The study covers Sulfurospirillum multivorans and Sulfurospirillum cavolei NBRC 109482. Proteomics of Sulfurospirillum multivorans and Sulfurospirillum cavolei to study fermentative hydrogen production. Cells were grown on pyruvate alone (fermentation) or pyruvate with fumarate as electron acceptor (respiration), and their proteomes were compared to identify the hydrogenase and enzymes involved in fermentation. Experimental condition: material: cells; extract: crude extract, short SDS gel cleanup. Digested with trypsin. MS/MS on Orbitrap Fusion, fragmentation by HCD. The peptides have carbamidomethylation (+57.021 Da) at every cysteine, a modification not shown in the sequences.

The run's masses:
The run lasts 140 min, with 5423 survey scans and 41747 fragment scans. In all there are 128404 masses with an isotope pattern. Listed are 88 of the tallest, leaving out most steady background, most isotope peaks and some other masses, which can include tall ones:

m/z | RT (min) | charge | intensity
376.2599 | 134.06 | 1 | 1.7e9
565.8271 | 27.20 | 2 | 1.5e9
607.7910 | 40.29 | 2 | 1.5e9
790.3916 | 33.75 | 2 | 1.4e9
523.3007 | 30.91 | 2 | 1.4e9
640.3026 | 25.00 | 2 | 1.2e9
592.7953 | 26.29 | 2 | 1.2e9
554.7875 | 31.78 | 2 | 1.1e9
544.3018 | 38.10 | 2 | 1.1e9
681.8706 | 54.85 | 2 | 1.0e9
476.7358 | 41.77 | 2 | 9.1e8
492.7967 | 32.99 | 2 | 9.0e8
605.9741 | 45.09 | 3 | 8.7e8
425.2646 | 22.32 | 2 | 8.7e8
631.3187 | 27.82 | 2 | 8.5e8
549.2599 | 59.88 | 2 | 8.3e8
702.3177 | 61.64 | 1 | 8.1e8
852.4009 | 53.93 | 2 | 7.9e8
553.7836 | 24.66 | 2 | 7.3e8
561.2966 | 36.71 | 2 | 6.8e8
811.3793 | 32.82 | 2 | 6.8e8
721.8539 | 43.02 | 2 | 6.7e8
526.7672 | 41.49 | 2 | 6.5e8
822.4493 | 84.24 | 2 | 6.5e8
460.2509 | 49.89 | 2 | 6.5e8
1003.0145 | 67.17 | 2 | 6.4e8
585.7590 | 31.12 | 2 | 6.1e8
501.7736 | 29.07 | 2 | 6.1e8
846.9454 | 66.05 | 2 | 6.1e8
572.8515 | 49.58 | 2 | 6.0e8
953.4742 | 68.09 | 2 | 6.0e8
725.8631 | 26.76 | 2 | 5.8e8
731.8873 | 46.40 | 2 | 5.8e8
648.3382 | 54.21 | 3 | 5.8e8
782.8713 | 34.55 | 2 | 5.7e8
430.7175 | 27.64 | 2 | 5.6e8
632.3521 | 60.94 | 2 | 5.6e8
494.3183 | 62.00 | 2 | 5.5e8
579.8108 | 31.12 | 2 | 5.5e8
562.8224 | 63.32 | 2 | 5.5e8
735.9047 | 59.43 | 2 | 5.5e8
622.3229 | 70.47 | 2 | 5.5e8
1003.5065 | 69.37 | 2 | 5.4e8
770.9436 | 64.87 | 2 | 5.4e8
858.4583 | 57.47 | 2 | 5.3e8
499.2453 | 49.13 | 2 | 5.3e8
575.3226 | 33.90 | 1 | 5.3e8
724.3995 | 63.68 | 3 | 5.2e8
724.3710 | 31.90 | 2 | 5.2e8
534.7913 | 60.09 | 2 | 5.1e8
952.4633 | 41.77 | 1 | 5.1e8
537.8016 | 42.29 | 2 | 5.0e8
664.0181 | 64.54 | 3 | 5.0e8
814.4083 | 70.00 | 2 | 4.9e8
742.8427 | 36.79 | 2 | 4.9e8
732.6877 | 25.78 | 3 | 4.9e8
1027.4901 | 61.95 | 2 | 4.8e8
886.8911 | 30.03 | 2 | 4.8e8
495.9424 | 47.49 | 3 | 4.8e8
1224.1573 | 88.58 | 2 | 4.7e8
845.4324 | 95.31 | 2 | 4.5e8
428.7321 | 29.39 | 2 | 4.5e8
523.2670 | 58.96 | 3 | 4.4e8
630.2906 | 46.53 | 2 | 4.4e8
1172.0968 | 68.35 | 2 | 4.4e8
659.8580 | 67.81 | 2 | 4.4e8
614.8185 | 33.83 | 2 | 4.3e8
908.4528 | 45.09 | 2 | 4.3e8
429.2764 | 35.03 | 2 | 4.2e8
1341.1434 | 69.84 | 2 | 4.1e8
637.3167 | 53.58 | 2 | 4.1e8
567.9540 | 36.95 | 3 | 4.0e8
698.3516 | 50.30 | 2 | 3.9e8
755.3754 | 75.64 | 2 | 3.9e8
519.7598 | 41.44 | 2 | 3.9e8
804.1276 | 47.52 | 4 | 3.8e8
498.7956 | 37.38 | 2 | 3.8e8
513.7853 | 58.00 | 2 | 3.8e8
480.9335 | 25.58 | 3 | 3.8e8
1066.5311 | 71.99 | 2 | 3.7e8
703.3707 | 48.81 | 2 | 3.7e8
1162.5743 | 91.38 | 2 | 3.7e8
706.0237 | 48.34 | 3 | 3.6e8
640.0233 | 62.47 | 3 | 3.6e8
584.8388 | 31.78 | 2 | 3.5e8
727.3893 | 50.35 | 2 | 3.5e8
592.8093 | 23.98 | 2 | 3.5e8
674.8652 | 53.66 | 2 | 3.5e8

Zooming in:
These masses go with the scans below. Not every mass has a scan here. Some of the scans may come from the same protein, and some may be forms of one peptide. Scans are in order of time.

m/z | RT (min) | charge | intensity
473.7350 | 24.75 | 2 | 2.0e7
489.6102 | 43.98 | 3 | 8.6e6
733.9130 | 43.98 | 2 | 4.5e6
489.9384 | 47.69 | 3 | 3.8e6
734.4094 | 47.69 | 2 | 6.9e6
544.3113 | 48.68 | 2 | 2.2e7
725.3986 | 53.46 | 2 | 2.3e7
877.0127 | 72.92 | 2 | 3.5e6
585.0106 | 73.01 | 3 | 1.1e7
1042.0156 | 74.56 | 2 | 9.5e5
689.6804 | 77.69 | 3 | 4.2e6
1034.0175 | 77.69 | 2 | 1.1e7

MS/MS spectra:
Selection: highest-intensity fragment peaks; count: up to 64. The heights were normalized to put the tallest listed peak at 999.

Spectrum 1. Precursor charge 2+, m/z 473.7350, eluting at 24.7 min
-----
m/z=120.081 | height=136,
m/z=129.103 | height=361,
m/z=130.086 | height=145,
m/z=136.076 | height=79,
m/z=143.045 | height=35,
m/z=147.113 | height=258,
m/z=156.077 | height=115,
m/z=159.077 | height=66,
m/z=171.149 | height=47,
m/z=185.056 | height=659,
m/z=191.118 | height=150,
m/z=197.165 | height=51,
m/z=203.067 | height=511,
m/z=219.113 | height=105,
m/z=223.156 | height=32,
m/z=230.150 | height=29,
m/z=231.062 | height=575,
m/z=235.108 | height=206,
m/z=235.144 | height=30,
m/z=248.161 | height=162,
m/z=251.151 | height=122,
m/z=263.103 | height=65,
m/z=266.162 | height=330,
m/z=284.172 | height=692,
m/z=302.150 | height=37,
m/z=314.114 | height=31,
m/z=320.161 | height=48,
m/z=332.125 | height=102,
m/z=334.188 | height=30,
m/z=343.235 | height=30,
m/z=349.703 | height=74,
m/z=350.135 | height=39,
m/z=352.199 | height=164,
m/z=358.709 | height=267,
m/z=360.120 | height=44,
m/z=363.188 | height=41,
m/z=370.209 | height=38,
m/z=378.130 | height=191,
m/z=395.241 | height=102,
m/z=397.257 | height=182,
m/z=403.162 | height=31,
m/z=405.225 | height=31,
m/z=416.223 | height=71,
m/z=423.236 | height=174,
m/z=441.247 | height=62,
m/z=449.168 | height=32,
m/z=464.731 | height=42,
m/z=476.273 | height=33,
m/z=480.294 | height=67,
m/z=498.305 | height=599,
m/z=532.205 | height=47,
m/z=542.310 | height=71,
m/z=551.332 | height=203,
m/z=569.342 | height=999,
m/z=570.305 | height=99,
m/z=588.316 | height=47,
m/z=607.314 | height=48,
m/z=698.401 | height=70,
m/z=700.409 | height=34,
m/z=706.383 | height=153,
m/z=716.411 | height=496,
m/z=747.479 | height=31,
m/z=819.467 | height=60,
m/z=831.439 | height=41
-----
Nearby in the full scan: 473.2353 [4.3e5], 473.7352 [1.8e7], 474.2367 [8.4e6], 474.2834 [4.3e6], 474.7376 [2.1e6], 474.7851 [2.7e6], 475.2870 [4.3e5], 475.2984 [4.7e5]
Top hit: DDFATLHK
Confidence in the match: confident, 99%
Protein: 2-oxoglutarate oxidoreductase, alpha subunit (oorA, A0AA86ALL3)
Matched peaks:
| m/z | ion |
|---|---|
| 120.081 | immonium F |
| 129.103 | y1-H2O |
| 130.086 | y1-NH3 |
| 147.113 | y1 |
| 191.118 | FA-CO internal |
| 203.067 | a2 |
| 219.113 | FA internal |
| 223.156 | LH-CO internal |
| 231.062 | b2 |
| 235.108 | DF-CO internal |
| 251.151 | LH internal |
| 263.103 | DF internal |
| 266.162 | y2-H2O |
| 284.172 | y2 |
| 302.150 | FAT-H2O internal |
| 320.161 | FAT internal |
| 334.188 | TLH-H2O internal |
| 349.703 | y6-H2O²⁺ |
| 350.135 | a3 |
| 352.199 | TLH internal |
| 358.709 | y6²⁺ |
| 360.120 | b3-H2O |
| 378.130 | b3 |
| 397.257 | y3 |
| 416.223 | y7²⁺ |
| 423.236 | ATLH internal |
| 449.168 | b4 |
| 464.731 | precursor-H2O²⁺ |
| 480.294 | y4-H2O |
| 498.305 | y4 |
| 532.205 | b5-H2O |
| 551.332 | y5-H2O |
| 569.342 | y5 |
| 698.401 | y6-H2O |
| 716.411 | y6 |
| 831.439 | y7 |
Another precursor seems to contribute: KIVMIDTK (2+), giving y2 248.161, y3 363.188, y4 476.273, y5 607.314, b6 700.409, y6 706.383, y7 819.467

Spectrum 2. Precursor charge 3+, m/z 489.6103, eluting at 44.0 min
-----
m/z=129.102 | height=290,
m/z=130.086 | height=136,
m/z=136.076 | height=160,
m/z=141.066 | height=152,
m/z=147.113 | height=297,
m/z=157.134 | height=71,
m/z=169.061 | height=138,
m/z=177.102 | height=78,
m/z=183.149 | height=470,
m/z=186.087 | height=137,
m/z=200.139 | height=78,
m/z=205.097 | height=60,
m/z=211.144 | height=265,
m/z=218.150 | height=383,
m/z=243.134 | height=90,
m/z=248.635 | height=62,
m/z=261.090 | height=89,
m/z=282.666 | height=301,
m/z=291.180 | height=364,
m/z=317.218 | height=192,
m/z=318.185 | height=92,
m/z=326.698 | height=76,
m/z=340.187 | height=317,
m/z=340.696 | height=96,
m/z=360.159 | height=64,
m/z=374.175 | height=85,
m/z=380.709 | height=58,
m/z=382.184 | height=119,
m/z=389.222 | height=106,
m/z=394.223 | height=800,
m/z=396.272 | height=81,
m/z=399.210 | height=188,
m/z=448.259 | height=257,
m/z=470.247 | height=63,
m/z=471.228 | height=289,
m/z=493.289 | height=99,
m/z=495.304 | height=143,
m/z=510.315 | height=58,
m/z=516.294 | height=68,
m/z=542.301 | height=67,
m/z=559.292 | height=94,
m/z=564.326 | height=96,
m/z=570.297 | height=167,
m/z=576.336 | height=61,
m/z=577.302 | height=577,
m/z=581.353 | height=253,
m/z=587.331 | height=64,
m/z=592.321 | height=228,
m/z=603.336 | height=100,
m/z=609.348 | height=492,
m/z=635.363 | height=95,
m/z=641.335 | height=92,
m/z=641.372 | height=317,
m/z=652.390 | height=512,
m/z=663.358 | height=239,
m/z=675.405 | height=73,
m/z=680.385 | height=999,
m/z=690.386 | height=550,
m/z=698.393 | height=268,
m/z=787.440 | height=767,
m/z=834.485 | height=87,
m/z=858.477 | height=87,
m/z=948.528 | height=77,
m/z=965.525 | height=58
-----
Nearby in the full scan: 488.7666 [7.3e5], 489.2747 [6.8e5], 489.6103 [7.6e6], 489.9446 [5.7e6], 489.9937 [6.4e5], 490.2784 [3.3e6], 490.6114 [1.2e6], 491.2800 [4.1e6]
Top hit: ANGRPIAPLEMVAK
Confidence in the match: confident, 99%
Protein: 2-oxoglutarate oxidoreductase, alpha subunit (oorA, A0AA86ALL3)
Matched peaks:
| m/z | ion |
|---|---|
| 129.102 | y1-H2O |
| 130.086 | y1-NH3 |
| 147.113 | y1 |
| 169.061 | b2-NH3 |
| 183.149 | PI-CO internal |
| 186.087 | b2 |
| 200.139 | y2-H2O |
| 211.144 | PI internal |
| 218.150 | y2 |
| 243.134 | LE internal |
| 248.635 | b5²⁺ |
| 261.090 | EM internal |
| 317.218 | y3 |
| 340.187 | PLE internal |
| 340.696 | b7²⁺ |
| 360.159 | EMV internal |
| 374.175 | LEM internal |
| 380.709 | b8-NH3²⁺ |
| 382.184 | b4-NH3 |
| 389.222 | b8²⁺ |
| 394.223 | y7²⁺ |
| 399.210 | b4 |
| 448.259 | y4 |
| 471.228 | PLEM internal |
| 559.292 | y5-H2O |
| 570.297 | PLEMV internal |
| 577.302 | y5 |
| 581.353 | a6 |
| 592.321 | b6-NH3 |
| 609.348 | b6 |
| 641.335 | PLEMVA internal |
| 641.372 | y12²⁺ |
| 652.390 | a7 |
| 663.358 | b7-NH3 |
| 680.385 | b7 |
| 690.386 | y6 |
| 698.393 | y13²⁺ |
| 787.440 | y7 |
| 858.477 | y8 |

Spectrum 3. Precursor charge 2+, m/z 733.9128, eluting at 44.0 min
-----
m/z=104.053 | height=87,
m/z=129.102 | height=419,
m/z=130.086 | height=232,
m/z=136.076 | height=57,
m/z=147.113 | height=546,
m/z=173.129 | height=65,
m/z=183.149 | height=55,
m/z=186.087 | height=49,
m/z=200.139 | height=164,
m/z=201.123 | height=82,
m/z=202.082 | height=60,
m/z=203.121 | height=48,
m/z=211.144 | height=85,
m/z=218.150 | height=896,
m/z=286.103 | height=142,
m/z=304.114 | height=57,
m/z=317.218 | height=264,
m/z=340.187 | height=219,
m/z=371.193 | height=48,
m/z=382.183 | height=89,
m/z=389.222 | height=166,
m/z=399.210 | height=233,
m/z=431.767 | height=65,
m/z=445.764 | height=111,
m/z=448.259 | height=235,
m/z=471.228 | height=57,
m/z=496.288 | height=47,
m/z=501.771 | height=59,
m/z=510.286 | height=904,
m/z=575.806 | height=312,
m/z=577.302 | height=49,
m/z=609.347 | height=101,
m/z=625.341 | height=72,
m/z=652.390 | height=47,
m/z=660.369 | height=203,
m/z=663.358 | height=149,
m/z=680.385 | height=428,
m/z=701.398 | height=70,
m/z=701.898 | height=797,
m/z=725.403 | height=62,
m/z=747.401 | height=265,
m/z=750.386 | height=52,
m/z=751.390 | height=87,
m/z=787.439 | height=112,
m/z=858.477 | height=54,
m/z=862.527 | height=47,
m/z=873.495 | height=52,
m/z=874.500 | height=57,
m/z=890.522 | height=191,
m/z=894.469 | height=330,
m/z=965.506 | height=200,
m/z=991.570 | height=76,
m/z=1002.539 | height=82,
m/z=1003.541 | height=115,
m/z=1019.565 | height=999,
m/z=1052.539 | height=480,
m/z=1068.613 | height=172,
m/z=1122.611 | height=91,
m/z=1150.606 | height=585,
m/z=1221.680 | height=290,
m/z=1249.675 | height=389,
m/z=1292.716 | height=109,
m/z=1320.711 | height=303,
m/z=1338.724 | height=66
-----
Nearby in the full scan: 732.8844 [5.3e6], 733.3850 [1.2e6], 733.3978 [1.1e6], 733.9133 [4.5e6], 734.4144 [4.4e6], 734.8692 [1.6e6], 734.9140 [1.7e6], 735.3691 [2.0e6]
Same neutral mass as scan 2, at another charge and at about the same time. Recurring here: that scan's b8²⁺, y1, y2, y3, y4, y5, y7 and y8.
Top hit: ANGRPIAPLEMVAK
Confidence in the match: confident, 99%
Protein: 2-oxoglutarate oxidoreductase, alpha subunit (oorA, A0AA86ALL3)
Matched peaks:
| m/z | ion |
|---|---|
| 104.053 | immonium M |
| 129.102 | y1-H2O |
| 130.086 | y1-NH3 |
| 147.113 | y1 |
| 183.149 | PI-CO internal |
| 186.087 | b2 |
| 200.139 | y2-H2O |
| 201.123 | y2-NH3 |
| 211.144 | PI internal |
| 218.150 | y2 |
| 317.218 | y3 |
| 340.187 | PLE internal |
| 382.183 | b4-NH3 |
| 389.222 | b8²⁺ |
| 399.210 | b4 |
| 445.764 | b9²⁺ |
| 448.259 | y4 |
| 471.228 | PLEM internal |
| 501.771 | b10-NH3²⁺ |
| 510.286 | b10²⁺ |
| 575.806 | b11²⁺ |
| 577.302 | y5 |
| 609.347 | b6 |
| 625.341 | b12²⁺ |
| 652.390 | a7 |
| 663.358 | b7-NH3 |
| 680.385 | b7 |
| 725.403 | precursor-NH3²⁺ |
| 787.439 | y7 |
| 858.477 | y8 |
| 862.527 | a9 |
| 873.495 | b9-NH3 |
| 874.500 | b9-NH3 isotope |
| 890.522 | b9 |
| 991.570 | a10 |
| 1002.539 | b10-NH3 |
| 1019.565 | b10 |
| 1068.613 | y10 |
| 1122.611 | a11 |
| 1150.606 | b11 |
| 1221.680 | a12 |
| 1249.675 | b12 |
| 1292.716 | a13 |
| 1320.711 | b13 |

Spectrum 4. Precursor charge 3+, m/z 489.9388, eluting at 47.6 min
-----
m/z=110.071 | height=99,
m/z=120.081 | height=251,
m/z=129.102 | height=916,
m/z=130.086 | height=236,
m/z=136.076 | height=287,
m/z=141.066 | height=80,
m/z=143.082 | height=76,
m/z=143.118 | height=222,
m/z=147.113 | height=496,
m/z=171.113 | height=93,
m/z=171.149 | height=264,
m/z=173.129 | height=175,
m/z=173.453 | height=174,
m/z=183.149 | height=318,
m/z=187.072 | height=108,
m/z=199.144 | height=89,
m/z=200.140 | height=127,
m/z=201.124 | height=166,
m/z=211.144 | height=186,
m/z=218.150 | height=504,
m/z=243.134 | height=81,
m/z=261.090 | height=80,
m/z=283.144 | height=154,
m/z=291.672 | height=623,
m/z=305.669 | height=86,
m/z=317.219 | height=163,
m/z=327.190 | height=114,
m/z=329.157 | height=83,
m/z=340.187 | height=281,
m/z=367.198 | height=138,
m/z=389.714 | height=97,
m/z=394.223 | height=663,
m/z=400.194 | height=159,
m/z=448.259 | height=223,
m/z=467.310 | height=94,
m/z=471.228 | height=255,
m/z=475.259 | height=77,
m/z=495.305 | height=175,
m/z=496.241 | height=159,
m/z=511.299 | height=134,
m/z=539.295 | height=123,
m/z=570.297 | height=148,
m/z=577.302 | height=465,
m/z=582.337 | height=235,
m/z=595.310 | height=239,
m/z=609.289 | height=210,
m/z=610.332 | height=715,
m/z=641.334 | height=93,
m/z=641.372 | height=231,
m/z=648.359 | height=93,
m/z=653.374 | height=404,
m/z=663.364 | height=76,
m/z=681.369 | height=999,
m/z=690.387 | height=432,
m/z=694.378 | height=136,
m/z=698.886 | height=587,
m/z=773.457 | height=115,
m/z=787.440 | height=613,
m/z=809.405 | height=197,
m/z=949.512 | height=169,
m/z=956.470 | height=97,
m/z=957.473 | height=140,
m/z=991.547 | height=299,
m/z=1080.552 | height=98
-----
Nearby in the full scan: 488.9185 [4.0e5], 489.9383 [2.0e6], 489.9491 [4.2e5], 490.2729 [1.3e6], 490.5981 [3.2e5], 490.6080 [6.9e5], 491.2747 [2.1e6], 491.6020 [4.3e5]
Against scan 3, this peptide measures about 0.98 Da heavier. Recurring here: that scan's y1, y2, y3, y4, y5 and y7. Shifted by that mass, divided by the ion's charge: scan 3's b2 to 187.072, b4 to 400.194, b6 to 610.332, b7 to 681.369, b8²⁺ to 389.714.
Top hit: AN[Deamidated]GRPIAPLEMVAK
Confidence in the match: confident, 99%
Protein: 2-oxoglutarate oxidoreductase, alpha subunit (oorA, A0AA86ALL3)
Matched peaks:
| m/z | ion |
|---|---|
| 129.102 | y1-H2O |
| 130.086 | y1-NH3 |
| 143.118 | VA-CO internal |
| 147.113 | y1 |
| 171.113 | VA internal |
| 183.149 | PI-CO internal |
| 187.072 | b2 |
| 200.140 | y2-H2O |
| 201.124 | y2-NH3 |
| 211.144 | PI internal |
| 218.150 | y2 |
| 243.134 | LE internal |
| 261.090 | EM internal |
| 305.669 | b6²⁺ |
| 317.219 | y3 |
| 329.157 | N[Deamidated]GR internal |
| 340.187 | PLE internal |
| 389.714 | b8²⁺ |
| 394.223 | y7²⁺ |
| 400.194 | b4 |
| 448.259 | y4 |
| 471.228 | PLEM internal |
| 570.297 | PLEMV internal |
| 577.302 | y5 |
| 582.337 | a6 |
| 610.332 | b6 |
| 641.334 | PLEMVA internal |
| 641.372 | y12²⁺ |
| 653.374 | a7 |
| 663.364 | b7-H2O |
| 681.369 | b7 |
| 690.387 | y6 |
| 698.886 | y13²⁺ |
| 787.440 | y7 |

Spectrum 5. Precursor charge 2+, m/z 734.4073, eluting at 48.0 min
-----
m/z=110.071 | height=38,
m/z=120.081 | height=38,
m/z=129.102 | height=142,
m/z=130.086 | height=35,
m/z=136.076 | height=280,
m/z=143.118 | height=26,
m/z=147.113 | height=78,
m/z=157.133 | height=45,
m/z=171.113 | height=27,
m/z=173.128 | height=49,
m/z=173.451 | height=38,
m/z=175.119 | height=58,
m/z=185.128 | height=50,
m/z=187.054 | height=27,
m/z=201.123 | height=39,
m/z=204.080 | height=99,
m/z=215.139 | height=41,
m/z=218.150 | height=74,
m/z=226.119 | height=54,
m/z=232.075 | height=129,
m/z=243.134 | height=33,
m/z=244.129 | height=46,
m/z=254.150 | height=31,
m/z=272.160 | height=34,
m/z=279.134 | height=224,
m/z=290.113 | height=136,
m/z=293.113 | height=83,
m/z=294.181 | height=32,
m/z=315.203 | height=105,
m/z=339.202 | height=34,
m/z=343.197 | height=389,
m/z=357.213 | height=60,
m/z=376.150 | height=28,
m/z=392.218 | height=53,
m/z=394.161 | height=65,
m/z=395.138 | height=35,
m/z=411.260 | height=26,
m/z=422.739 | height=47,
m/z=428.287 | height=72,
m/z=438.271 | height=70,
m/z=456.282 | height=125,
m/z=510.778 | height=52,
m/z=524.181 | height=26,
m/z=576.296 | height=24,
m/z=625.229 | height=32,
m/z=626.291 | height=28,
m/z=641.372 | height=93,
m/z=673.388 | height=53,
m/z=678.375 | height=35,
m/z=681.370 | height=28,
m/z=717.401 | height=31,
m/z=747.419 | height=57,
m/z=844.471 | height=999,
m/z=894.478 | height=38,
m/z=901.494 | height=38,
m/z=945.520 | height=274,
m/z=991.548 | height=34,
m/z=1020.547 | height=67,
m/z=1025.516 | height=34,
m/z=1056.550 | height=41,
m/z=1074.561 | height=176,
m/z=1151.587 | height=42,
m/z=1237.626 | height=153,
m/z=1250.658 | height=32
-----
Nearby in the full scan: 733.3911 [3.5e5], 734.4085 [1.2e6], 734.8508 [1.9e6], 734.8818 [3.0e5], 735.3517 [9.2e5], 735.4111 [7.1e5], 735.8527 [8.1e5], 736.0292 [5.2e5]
The same neutral mass as scan 4, in a different charge state and at about the same time. Recurring here: that scan's b7, y1, y2 and y12²⁺.
Top hit: AN[Deamidated]GRPIAPLEMVAK
Confidence in the match: tentative, 60%
Protein: 2-oxoglutarate oxidoreductase, alpha subunit (oorA, A0AA86ALL3), if the peptide is right
Matched peaks:
| m/z | ion |
|---|---|
| 129.102 | y1-H2O |
| 130.086 | y1-NH3 |
| 147.113 | y1 |
| 201.123 | y2-NH3 |
| 218.150 | y2 |
| 510.778 | b10²⁺ |
| 576.296 | b11²⁺ |
| 641.372 | y12²⁺ |
| 681.370 | b7 |
| 1020.547 | b10 |
| 1151.587 | b11 |
| 1250.658 | b12 |

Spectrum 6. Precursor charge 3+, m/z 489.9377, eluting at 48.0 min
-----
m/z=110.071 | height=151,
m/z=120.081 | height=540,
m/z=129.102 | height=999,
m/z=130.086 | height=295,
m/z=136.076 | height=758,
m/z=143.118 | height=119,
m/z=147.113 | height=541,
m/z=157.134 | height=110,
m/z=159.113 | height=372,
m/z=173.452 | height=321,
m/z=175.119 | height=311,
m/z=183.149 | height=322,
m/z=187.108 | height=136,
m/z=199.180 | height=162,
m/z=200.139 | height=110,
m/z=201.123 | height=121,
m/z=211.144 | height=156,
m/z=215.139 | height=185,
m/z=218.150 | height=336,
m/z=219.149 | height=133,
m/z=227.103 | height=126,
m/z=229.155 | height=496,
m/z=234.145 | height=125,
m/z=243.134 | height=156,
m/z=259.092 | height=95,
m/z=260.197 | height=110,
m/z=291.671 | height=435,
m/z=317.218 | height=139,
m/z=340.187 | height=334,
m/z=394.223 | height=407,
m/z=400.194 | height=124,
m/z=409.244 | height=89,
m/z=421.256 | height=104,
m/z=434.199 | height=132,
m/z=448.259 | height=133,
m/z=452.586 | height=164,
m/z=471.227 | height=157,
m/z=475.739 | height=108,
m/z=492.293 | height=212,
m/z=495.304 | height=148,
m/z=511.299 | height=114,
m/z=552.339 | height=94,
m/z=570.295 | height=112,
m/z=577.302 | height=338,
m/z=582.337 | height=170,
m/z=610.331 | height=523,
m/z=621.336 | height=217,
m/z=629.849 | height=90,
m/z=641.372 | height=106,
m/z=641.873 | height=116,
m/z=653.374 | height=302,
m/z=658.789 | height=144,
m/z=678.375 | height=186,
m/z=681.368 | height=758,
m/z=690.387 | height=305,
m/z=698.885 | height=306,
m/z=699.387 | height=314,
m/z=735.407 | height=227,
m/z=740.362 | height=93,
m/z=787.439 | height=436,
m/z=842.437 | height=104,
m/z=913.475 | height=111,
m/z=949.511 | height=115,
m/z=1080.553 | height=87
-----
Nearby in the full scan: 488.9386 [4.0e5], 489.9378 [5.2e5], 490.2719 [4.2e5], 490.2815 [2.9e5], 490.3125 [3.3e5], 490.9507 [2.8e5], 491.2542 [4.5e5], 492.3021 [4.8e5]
The same precursor as scan 4 and at about the same time. The peaks in common include scan 4's y3, y4, y5, y6, y7, y7²⁺, y12²⁺ and y13²⁺.
Top hit: AN[Deamidated]GRPIAPLEMVAK
Confidence in the match: confident, 99%
Protein: 2-oxoglutarate oxidoreductase, alpha subunit (oorA, A0AA86ALL3)
Matched peaks:
| m/z | ion |
|---|---|
| 129.102 | y1-H2O |
| 130.086 | y1-NH3 |
| 147.113 | y1 |
| 159.113 | y3²⁺ |
| 200.139 | y2-H2O |
| 201.123 | y2-NH3 |
| 218.150 | y2 |
| 317.218 | y3 |
| 340.187 | PLE internal |
| 394.223 | y7²⁺ |
| 400.194 | b4 |
| 448.259 | y4 |
| 471.227 | PLEM internal |
| 570.295 | PLEMV internal |
| 577.302 | y5 |
| 582.337 | a6 |
| 610.331 | b6 |
| 641.372 | y12²⁺ |
| 641.873 | y12²⁺ isotope |
| 653.374 | a7 |
| 681.368 | b7 |
| 690.387 | y6 |
| 698.885 | y13²⁺ |
| 699.387 | y13²⁺ isotope |
| 787.439 | y7 |

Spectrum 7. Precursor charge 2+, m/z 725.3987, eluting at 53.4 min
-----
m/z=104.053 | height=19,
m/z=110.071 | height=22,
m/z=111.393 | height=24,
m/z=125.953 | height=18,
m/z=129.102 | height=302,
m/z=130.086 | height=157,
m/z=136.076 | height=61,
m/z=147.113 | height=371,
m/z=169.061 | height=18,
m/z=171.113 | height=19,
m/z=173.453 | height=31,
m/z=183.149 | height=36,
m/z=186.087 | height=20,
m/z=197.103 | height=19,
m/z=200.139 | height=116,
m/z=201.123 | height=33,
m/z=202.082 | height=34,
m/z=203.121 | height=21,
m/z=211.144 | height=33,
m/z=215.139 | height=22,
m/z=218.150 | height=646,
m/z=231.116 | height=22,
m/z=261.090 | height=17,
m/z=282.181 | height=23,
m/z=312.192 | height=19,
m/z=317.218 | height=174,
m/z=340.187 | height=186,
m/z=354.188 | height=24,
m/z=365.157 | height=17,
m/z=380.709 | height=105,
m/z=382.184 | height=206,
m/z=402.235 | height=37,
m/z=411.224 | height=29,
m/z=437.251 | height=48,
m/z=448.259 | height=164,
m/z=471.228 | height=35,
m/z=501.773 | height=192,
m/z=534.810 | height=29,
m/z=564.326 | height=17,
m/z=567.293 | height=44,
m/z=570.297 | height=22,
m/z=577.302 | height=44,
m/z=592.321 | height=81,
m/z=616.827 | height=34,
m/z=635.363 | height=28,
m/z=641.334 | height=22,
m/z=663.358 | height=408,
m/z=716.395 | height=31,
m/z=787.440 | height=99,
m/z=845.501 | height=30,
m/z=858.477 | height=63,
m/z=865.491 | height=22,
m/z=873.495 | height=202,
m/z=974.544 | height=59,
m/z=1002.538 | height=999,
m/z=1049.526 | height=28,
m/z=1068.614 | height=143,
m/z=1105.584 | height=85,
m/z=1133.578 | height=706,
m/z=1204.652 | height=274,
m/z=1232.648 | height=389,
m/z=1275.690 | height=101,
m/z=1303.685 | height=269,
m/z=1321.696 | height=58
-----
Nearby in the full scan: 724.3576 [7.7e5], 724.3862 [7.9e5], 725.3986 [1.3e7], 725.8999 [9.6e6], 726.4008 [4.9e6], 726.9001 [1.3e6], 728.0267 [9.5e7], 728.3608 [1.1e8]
Against scan 2, the neutral mass is about 17.03 Da lighter. Shared peaks include that scan's y1, y2, y3, y4, y5, y7 and y8. Shifted by that mass, divided by the ion's charge: scan 2's b2 to 169.061, b4 to 382.184, b6 to 592.321, b7 to 663.358, b8²⁺ to 380.709.
Top hit: AN[Ammonia-loss]GRPIAPLEMVAK
Confidence in the match: leaning, 65%
Protein: 2-oxoglutarate oxidoreductase, alpha subunit (oorA, A0AA86ALL3), if the peptide is right
Matched peaks:
| m/z | ion |
|---|---|
| 104.053 | immonium M |
| 129.102 | y1-H2O |
| 130.086 | y1-NH3 |
| 147.113 | y1 |
| 169.061 | b2 |
| 171.113 | VA internal |
| 183.149 | PI-CO internal |
| 200.139 | y2-H2O |
| 201.123 | y2-NH3 |
| 203.121 | MV-CO internal |
| 211.144 | PI internal |
| 218.150 | y2 |
| 231.116 | MV internal |
| 261.090 | EM internal |
| 282.181 | PIA internal |
| 317.218 | y3 |
| 340.187 | PLE internal |
| 354.188 | a4 |
| 365.157 | b4-NH3 |
| 380.709 | b8²⁺ |
| 382.184 | b4 |
| 411.224 | APLE internal |
| 437.251 | b9²⁺ |
| 448.259 | y4 |
| 471.228 | PLEM internal |
| 501.773 | b10²⁺ |
| 534.810 | y10²⁺ |
| 564.326 | a6 |
| 567.293 | b11²⁺ |
| 570.297 | PLEMV internal |
| 577.302 | y5 |
| 592.321 | b6 |
| 616.827 | b12²⁺ |
| 635.363 | a7 |
| 641.334 | PLEMVA internal |
| 663.358 | b7 |
| 716.395 | precursor-H2O²⁺ |
| 787.440 | y7 |
| 845.501 | a9 |
| 858.477 | y8 |
| 873.495 | b9 |
| 974.544 | a10 |
| 1002.538 | b10 |
| 1068.614 | y10 |
| 1105.584 | a11 |
| 1133.578 | b11 |
| 1204.652 | a12 |
| 1232.648 | b12 |
| 1275.690 | a13 |
| 1303.685 | b13 |

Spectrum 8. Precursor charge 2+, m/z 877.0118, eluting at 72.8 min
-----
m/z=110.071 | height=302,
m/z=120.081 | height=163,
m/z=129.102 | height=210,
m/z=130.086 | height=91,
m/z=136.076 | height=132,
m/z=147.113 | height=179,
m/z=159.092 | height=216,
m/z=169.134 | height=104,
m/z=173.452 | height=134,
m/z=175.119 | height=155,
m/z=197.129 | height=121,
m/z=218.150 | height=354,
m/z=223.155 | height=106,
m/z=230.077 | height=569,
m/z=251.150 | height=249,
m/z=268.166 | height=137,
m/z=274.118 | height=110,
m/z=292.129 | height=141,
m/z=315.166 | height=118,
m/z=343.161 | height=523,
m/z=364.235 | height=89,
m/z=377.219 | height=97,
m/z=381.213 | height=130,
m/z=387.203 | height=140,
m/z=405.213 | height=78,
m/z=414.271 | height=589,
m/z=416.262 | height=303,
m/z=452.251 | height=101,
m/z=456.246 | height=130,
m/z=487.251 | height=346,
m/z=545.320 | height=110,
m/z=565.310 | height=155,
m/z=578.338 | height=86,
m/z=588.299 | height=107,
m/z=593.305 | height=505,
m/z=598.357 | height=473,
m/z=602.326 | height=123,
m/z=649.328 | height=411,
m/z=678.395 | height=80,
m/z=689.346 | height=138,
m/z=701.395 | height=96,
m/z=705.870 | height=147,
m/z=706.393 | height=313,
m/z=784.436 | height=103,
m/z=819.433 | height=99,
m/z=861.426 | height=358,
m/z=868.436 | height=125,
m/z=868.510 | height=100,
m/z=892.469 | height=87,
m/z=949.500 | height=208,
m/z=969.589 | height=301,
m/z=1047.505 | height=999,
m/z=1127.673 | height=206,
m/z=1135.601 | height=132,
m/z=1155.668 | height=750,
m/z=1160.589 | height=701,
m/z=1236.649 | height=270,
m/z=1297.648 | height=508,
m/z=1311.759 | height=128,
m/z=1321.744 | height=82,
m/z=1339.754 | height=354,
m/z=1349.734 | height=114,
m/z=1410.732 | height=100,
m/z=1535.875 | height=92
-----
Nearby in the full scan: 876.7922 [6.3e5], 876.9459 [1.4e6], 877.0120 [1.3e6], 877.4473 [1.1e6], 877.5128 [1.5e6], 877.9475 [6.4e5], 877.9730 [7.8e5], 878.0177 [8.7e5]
Top hit: AGLFRPITLWPSPVAK
Confidence in the match: fairly confident, 90%
Protein: 2-oxoglutarate oxidoreductase, alpha subunit (oorA, A0AA86ALL3)
Matched peaks:
| m/z | ion |
|---|---|
| 120.081 | immonium F |
| 129.102 | y1-H2O |
| 130.086 | y1-NH3 |
| 147.113 | y1 |
| 159.092 | immonium W |
| 218.150 | y2 |
| 268.166 | PVA internal |
| 381.213 | PSPV internal |
| 414.271 | y4 |
| 452.251 | PSPVA internal |
| 545.320 | b5 |
| 578.338 | b10²⁺ |
| 598.357 | y6 |
| 784.436 | y7 |
| 969.589 | b9 |
| 1127.673 | a10 |
| 1155.668 | b10 |
| 1311.759 | a12 |
| 1321.744 | b12-H2O |
| 1339.754 | b12 |
| 1535.875 | b14 |
Another precursor seems to contribute: DNILHLWCVADQIR (2+), giving y1 175.119, b2 230.077, b3 343.161, y3 416.262, b4 456.246, b5 593.305, y5 602.326, y6 701.395, b6 706.393, y7 861.426, b7 892.469, y8 1047.505, y9 1160.589, y10 1297.648, y11 1410.732

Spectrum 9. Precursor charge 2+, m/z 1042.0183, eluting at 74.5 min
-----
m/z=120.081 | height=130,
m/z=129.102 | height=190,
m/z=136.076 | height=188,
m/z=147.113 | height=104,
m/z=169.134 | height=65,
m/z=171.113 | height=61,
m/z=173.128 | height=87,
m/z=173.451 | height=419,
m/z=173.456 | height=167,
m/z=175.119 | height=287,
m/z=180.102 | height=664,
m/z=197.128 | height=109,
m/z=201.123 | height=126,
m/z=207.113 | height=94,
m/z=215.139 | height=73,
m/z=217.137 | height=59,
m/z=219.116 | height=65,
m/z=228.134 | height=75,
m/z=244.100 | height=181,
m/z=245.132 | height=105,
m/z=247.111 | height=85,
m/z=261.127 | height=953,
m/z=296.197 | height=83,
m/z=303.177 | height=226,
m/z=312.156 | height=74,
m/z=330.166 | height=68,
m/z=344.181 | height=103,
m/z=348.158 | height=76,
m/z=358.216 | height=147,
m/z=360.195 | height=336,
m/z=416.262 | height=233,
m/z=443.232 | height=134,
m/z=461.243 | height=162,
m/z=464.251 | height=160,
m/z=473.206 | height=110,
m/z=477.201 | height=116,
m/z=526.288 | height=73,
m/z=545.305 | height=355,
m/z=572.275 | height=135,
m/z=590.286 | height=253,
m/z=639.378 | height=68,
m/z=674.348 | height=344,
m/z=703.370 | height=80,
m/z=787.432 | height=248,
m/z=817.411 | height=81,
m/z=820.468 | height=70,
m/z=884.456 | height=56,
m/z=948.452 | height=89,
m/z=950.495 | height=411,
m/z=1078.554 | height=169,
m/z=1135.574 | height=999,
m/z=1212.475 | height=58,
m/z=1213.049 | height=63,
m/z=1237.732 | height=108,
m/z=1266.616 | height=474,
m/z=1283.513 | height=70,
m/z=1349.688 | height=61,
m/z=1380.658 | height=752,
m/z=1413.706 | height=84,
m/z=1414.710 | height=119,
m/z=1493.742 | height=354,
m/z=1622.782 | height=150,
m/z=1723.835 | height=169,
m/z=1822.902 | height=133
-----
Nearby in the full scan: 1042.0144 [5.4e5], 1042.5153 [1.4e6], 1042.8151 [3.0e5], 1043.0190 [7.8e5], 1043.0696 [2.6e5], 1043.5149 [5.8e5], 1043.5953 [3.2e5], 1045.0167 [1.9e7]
Top hit: IM[Oxidation]VTELNMGQYLEEIQR
Confidence in the match: confident, 99%
Protein: 2-oxoglutarate oxidoreductase, alpha subunit (oorA, A0AA86ALL3)
Matched peaks:
| m/z | ion |
|---|---|
| 136.076 | immonium Y |
| 173.128 | VT-CO internal |
| 175.119 | y1 |
| 197.128 | b2-CH4SO |
| 201.123 | VT internal |
| 219.116 | M[Oxidation]V-CO internal |
| 228.134 | LN internal |
| 247.111 | M[Oxidation]V internal |
| 261.127 | b2 |
| 296.197 | b3-CH4SO |
| 303.177 | y2 |
| 312.156 | VTE-H2O internal |
| 330.166 | VTE internal |
| 344.181 | TEL internal |
| 348.158 | M[Oxidation]VT internal |
| 360.195 | b3 |
| 416.262 | y3 |
| 443.232 | b4-H2O |
| 461.243 | b4 |
| 477.201 | M[Oxidation]VTE internal |
| 526.288 | b5-CH4SO |
| 545.305 | y4 |
| 572.275 | b5-H2O |
| 590.286 | b5 |
| 674.348 | y5 |
| 703.370 | b6 |
| 787.432 | y6 |
| 817.411 | b7 |
| 884.456 | b8-CH4SO |
| 948.452 | b8 |
| 950.495 | y7 |
| 1078.554 | y8 |
| 1135.574 | y9 |
| 1266.616 | y10 |
| 1380.658 | y11 |
| 1493.742 | y12 |
| 1622.782 | y13 |
| 1723.835 | y14 |
| 1822.902 | y15 |

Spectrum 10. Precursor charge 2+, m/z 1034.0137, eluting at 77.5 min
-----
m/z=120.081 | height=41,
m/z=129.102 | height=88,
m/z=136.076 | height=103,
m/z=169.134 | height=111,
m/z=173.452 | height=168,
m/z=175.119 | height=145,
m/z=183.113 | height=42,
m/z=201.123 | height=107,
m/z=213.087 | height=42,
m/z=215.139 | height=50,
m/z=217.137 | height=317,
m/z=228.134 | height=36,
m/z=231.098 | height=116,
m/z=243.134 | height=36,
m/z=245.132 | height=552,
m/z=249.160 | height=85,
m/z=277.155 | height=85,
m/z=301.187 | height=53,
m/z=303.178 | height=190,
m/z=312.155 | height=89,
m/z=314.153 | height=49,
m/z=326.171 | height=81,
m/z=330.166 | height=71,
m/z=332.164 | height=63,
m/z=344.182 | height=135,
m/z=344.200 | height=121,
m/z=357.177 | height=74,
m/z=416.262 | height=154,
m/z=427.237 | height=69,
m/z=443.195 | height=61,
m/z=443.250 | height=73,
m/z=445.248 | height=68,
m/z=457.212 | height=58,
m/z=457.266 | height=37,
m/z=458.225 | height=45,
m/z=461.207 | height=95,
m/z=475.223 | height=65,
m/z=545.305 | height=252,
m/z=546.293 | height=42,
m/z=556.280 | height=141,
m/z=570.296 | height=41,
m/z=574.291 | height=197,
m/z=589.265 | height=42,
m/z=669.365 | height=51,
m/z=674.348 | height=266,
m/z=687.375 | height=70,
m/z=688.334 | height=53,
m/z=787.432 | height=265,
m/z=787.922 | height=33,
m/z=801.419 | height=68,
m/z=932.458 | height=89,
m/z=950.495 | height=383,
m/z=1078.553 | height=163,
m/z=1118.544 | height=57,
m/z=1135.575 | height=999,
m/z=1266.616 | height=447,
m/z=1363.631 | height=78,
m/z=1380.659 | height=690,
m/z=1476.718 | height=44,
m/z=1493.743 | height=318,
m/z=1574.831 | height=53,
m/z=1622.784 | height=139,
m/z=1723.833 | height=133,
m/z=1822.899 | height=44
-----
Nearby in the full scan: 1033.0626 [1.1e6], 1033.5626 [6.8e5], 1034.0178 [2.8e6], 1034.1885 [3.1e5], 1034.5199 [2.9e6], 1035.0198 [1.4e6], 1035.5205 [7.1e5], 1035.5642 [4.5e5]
Compared with scan 9, this peptide measures about 16.01 Da lighter. The peaks in common include that scan's y8, y9, y10, y11, y12, y13, y14 and y15. Shifted by that mass: that scan's b5 to 574.291, b6 to 687.375, b7 to 801.419, b8 to 932.458.
Top hit: IMVTELNMGQYLEEIQR
Confidence in the match: confident, 99%
Protein: 2-oxoglutarate oxidoreductase, alpha subunit (oorA, A0AA86ALL3)
Matched peaks:
| m/z | ion |
|---|---|
| 136.076 | immonium Y |
| 175.119 | y1 |
| 183.113 | VT-H2O internal |
| 201.123 | VT internal |
| 213.087 | TE-H2O internal |
| 215.139 | EL-CO internal |
| 217.137 | a2 |
| 228.134 | LN internal |
| 231.098 | TE internal |
| 243.134 | EL internal |
| 245.132 | b2 |
| 249.160 | YL-CO internal |
| 277.155 | YL internal |
| 303.178 | y2 |
| 312.155 | VTE-H2O internal |
| 314.153 | MVT-H2O internal |
| 326.171 | TEL-H2O internal |
| 330.166 | VTE internal |
| 332.164 | MVT internal |
| 344.182 | TEL internal |
| 344.200 | b3 |
| 357.177 | ELN internal |
| 416.262 | y3 |
| 427.237 | b4-H2O |
| 443.250 | VTEL internal |
| 445.248 | b4 |
| 458.225 | TELN internal |
| 461.207 | MVTE internal |
| 545.305 | y4 |
| 546.293 | a5 |
| 556.280 | b5-H2O |
| 574.291 | b5 |
| 669.365 | b6-H2O |
| 674.348 | y5 |
| 687.375 | b6 |
| 787.432 | y6 |
| 801.419 | b7 |
| 932.458 | b8 |
| 950.495 | y7 |
| 1078.553 | y8 |
| 1118.544 | y9-NH3 |
| 1135.575 | y9 |
| 1266.616 | y10 |
| 1363.631 | y11-NH3 |
| 1380.659 | y11 |
| 1476.718 | y12-NH3 |
| 1493.743 | y12 |
| 1622.784 | y13 |
| 1723.833 | y14 |
| 1822.899 | y15 |

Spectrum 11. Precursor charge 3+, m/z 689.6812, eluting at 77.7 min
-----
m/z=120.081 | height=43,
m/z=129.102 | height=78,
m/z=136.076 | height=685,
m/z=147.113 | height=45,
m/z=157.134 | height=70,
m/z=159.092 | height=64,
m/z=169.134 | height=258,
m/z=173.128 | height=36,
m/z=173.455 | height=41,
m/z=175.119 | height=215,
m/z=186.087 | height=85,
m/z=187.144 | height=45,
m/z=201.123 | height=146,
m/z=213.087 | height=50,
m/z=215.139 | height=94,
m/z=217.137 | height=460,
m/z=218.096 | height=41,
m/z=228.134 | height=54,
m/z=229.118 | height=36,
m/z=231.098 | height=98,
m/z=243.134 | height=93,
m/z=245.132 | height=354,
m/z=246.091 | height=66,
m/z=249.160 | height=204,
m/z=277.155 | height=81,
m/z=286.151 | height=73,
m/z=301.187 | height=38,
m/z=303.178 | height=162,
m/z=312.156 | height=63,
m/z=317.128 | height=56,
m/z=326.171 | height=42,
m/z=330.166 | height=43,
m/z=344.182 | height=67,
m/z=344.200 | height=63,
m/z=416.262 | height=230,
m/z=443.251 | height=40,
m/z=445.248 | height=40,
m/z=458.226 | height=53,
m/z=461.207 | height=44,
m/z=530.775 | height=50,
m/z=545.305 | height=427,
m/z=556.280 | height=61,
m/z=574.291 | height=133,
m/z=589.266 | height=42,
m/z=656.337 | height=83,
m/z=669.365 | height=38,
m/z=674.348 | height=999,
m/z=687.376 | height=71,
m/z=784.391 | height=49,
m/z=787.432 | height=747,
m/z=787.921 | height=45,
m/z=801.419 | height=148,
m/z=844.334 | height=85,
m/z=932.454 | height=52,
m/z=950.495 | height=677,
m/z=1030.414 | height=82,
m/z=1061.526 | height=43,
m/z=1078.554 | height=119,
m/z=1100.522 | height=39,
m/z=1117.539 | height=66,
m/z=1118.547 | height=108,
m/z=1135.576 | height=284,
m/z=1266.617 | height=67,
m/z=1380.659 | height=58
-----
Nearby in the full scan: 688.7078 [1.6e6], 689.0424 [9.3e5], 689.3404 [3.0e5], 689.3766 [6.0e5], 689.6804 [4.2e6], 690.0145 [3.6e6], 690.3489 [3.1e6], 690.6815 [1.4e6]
Same neutral mass as scan 10, at another charge and at about the same time. Shared peaks include that scan's y4, y5, y6, y7, y8, y9, y10 and y11.
Top hit: IMVTELNMGQYLEEIQR
Confidence in the match: confident, 99%
Protein: 2-oxoglutarate oxidoreductase, alpha subunit (oorA, A0AA86ALL3)
Matched peaks:
| m/z | ion |
|---|---|
| 136.076 | immonium Y |
| 173.128 | VT-CO internal |
| 175.119 | y1 |
| 186.087 | GQ internal |
| 201.123 | VT internal |
| 213.087 | TE-H2O internal |
| 215.139 | EL-CO internal |
| 217.137 | a2 |
| 218.096 | NM-CO internal |
| 228.134 | LN internal |
| 231.098 | TE internal |
| 243.134 | EL internal |
| 245.132 | b2 |
| 246.091 | NM internal |
| 249.160 | YL-CO internal |
| 277.155 | YL internal |
| 286.151 | y2-NH3 |
| 303.178 | y2 |
| 312.156 | VTE-H2O internal |
| 317.128 | MGQ internal |
| 326.171 | TEL-H2O internal |
| 330.166 | VTE internal |
| 344.182 | TEL internal |
| 344.200 | b3 |
| 416.262 | y3 |
| 443.251 | VTEL internal |
| 445.248 | b4 |
| 458.226 | TELN internal |
| 461.207 | MVTE internal |
| 530.775 | y8-H2O²⁺ |
| 545.305 | y4 |
| 556.280 | b5-H2O |
| 574.291 | b5 |
| 656.337 | y5-H2O |
| 669.365 | b6-H2O |
| 674.348 | y5 |
| 687.376 | b6 |
| 784.391 | b7-NH3 |
| 787.432 | y6 |
| 801.419 | b7 |
| 932.454 | b8 |
| 950.495 | y7 |
| 1061.526 | y8-NH3 |
| 1078.554 | y8 |
| 1100.522 | b10-NH3 |
| 1117.539 | b10 |
| 1118.547 | y9-NH3 |
| 1135.576 | y9 |
| 1266.617 | y10 |
| 1380.659 | y11 |

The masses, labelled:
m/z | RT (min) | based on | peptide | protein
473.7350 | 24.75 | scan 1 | DDFATLHK | oorA
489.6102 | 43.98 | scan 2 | ANGRPIAPLEMVAK | oorA
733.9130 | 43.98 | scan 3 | ANGRPIAPLEMVAK | oorA
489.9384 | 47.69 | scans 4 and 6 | AN[Deamidated]GRPIAPLEMVAK | oorA
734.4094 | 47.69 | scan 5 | AN[Deamidated]GRPIAPLEMVAK (uncertain) | oorA, if the peptide is right
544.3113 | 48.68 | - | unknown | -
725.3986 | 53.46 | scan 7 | AN[Ammonia-loss]GRPIAPLEMVAK (uncertain) | oorA, if the peptide is right
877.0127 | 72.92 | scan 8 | AGLFRPITLWPSPVAK | oorA
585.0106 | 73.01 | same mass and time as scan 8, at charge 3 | AGLFRPITLWPSPVAK | oorA
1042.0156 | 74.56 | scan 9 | IM[Oxidation]VTELNMGQYLEEIQR | oorA
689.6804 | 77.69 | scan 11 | IMVTELNMGQYLEEIQR | oorA
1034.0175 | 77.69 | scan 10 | IMVTELNMGQYLEEIQR | oorA

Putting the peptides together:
- Scans 1, 2, 3, 4, 6, 8, 9, 10 and 11: 4 peptides of 2-oxoglutarate oxidoreductase, alpha subunit (oorA, A0AA86ALL3). These scans cover residues 304-319, 330-346 and 351-372 of its 377 residues. Scans 5 and 7 may belong here too.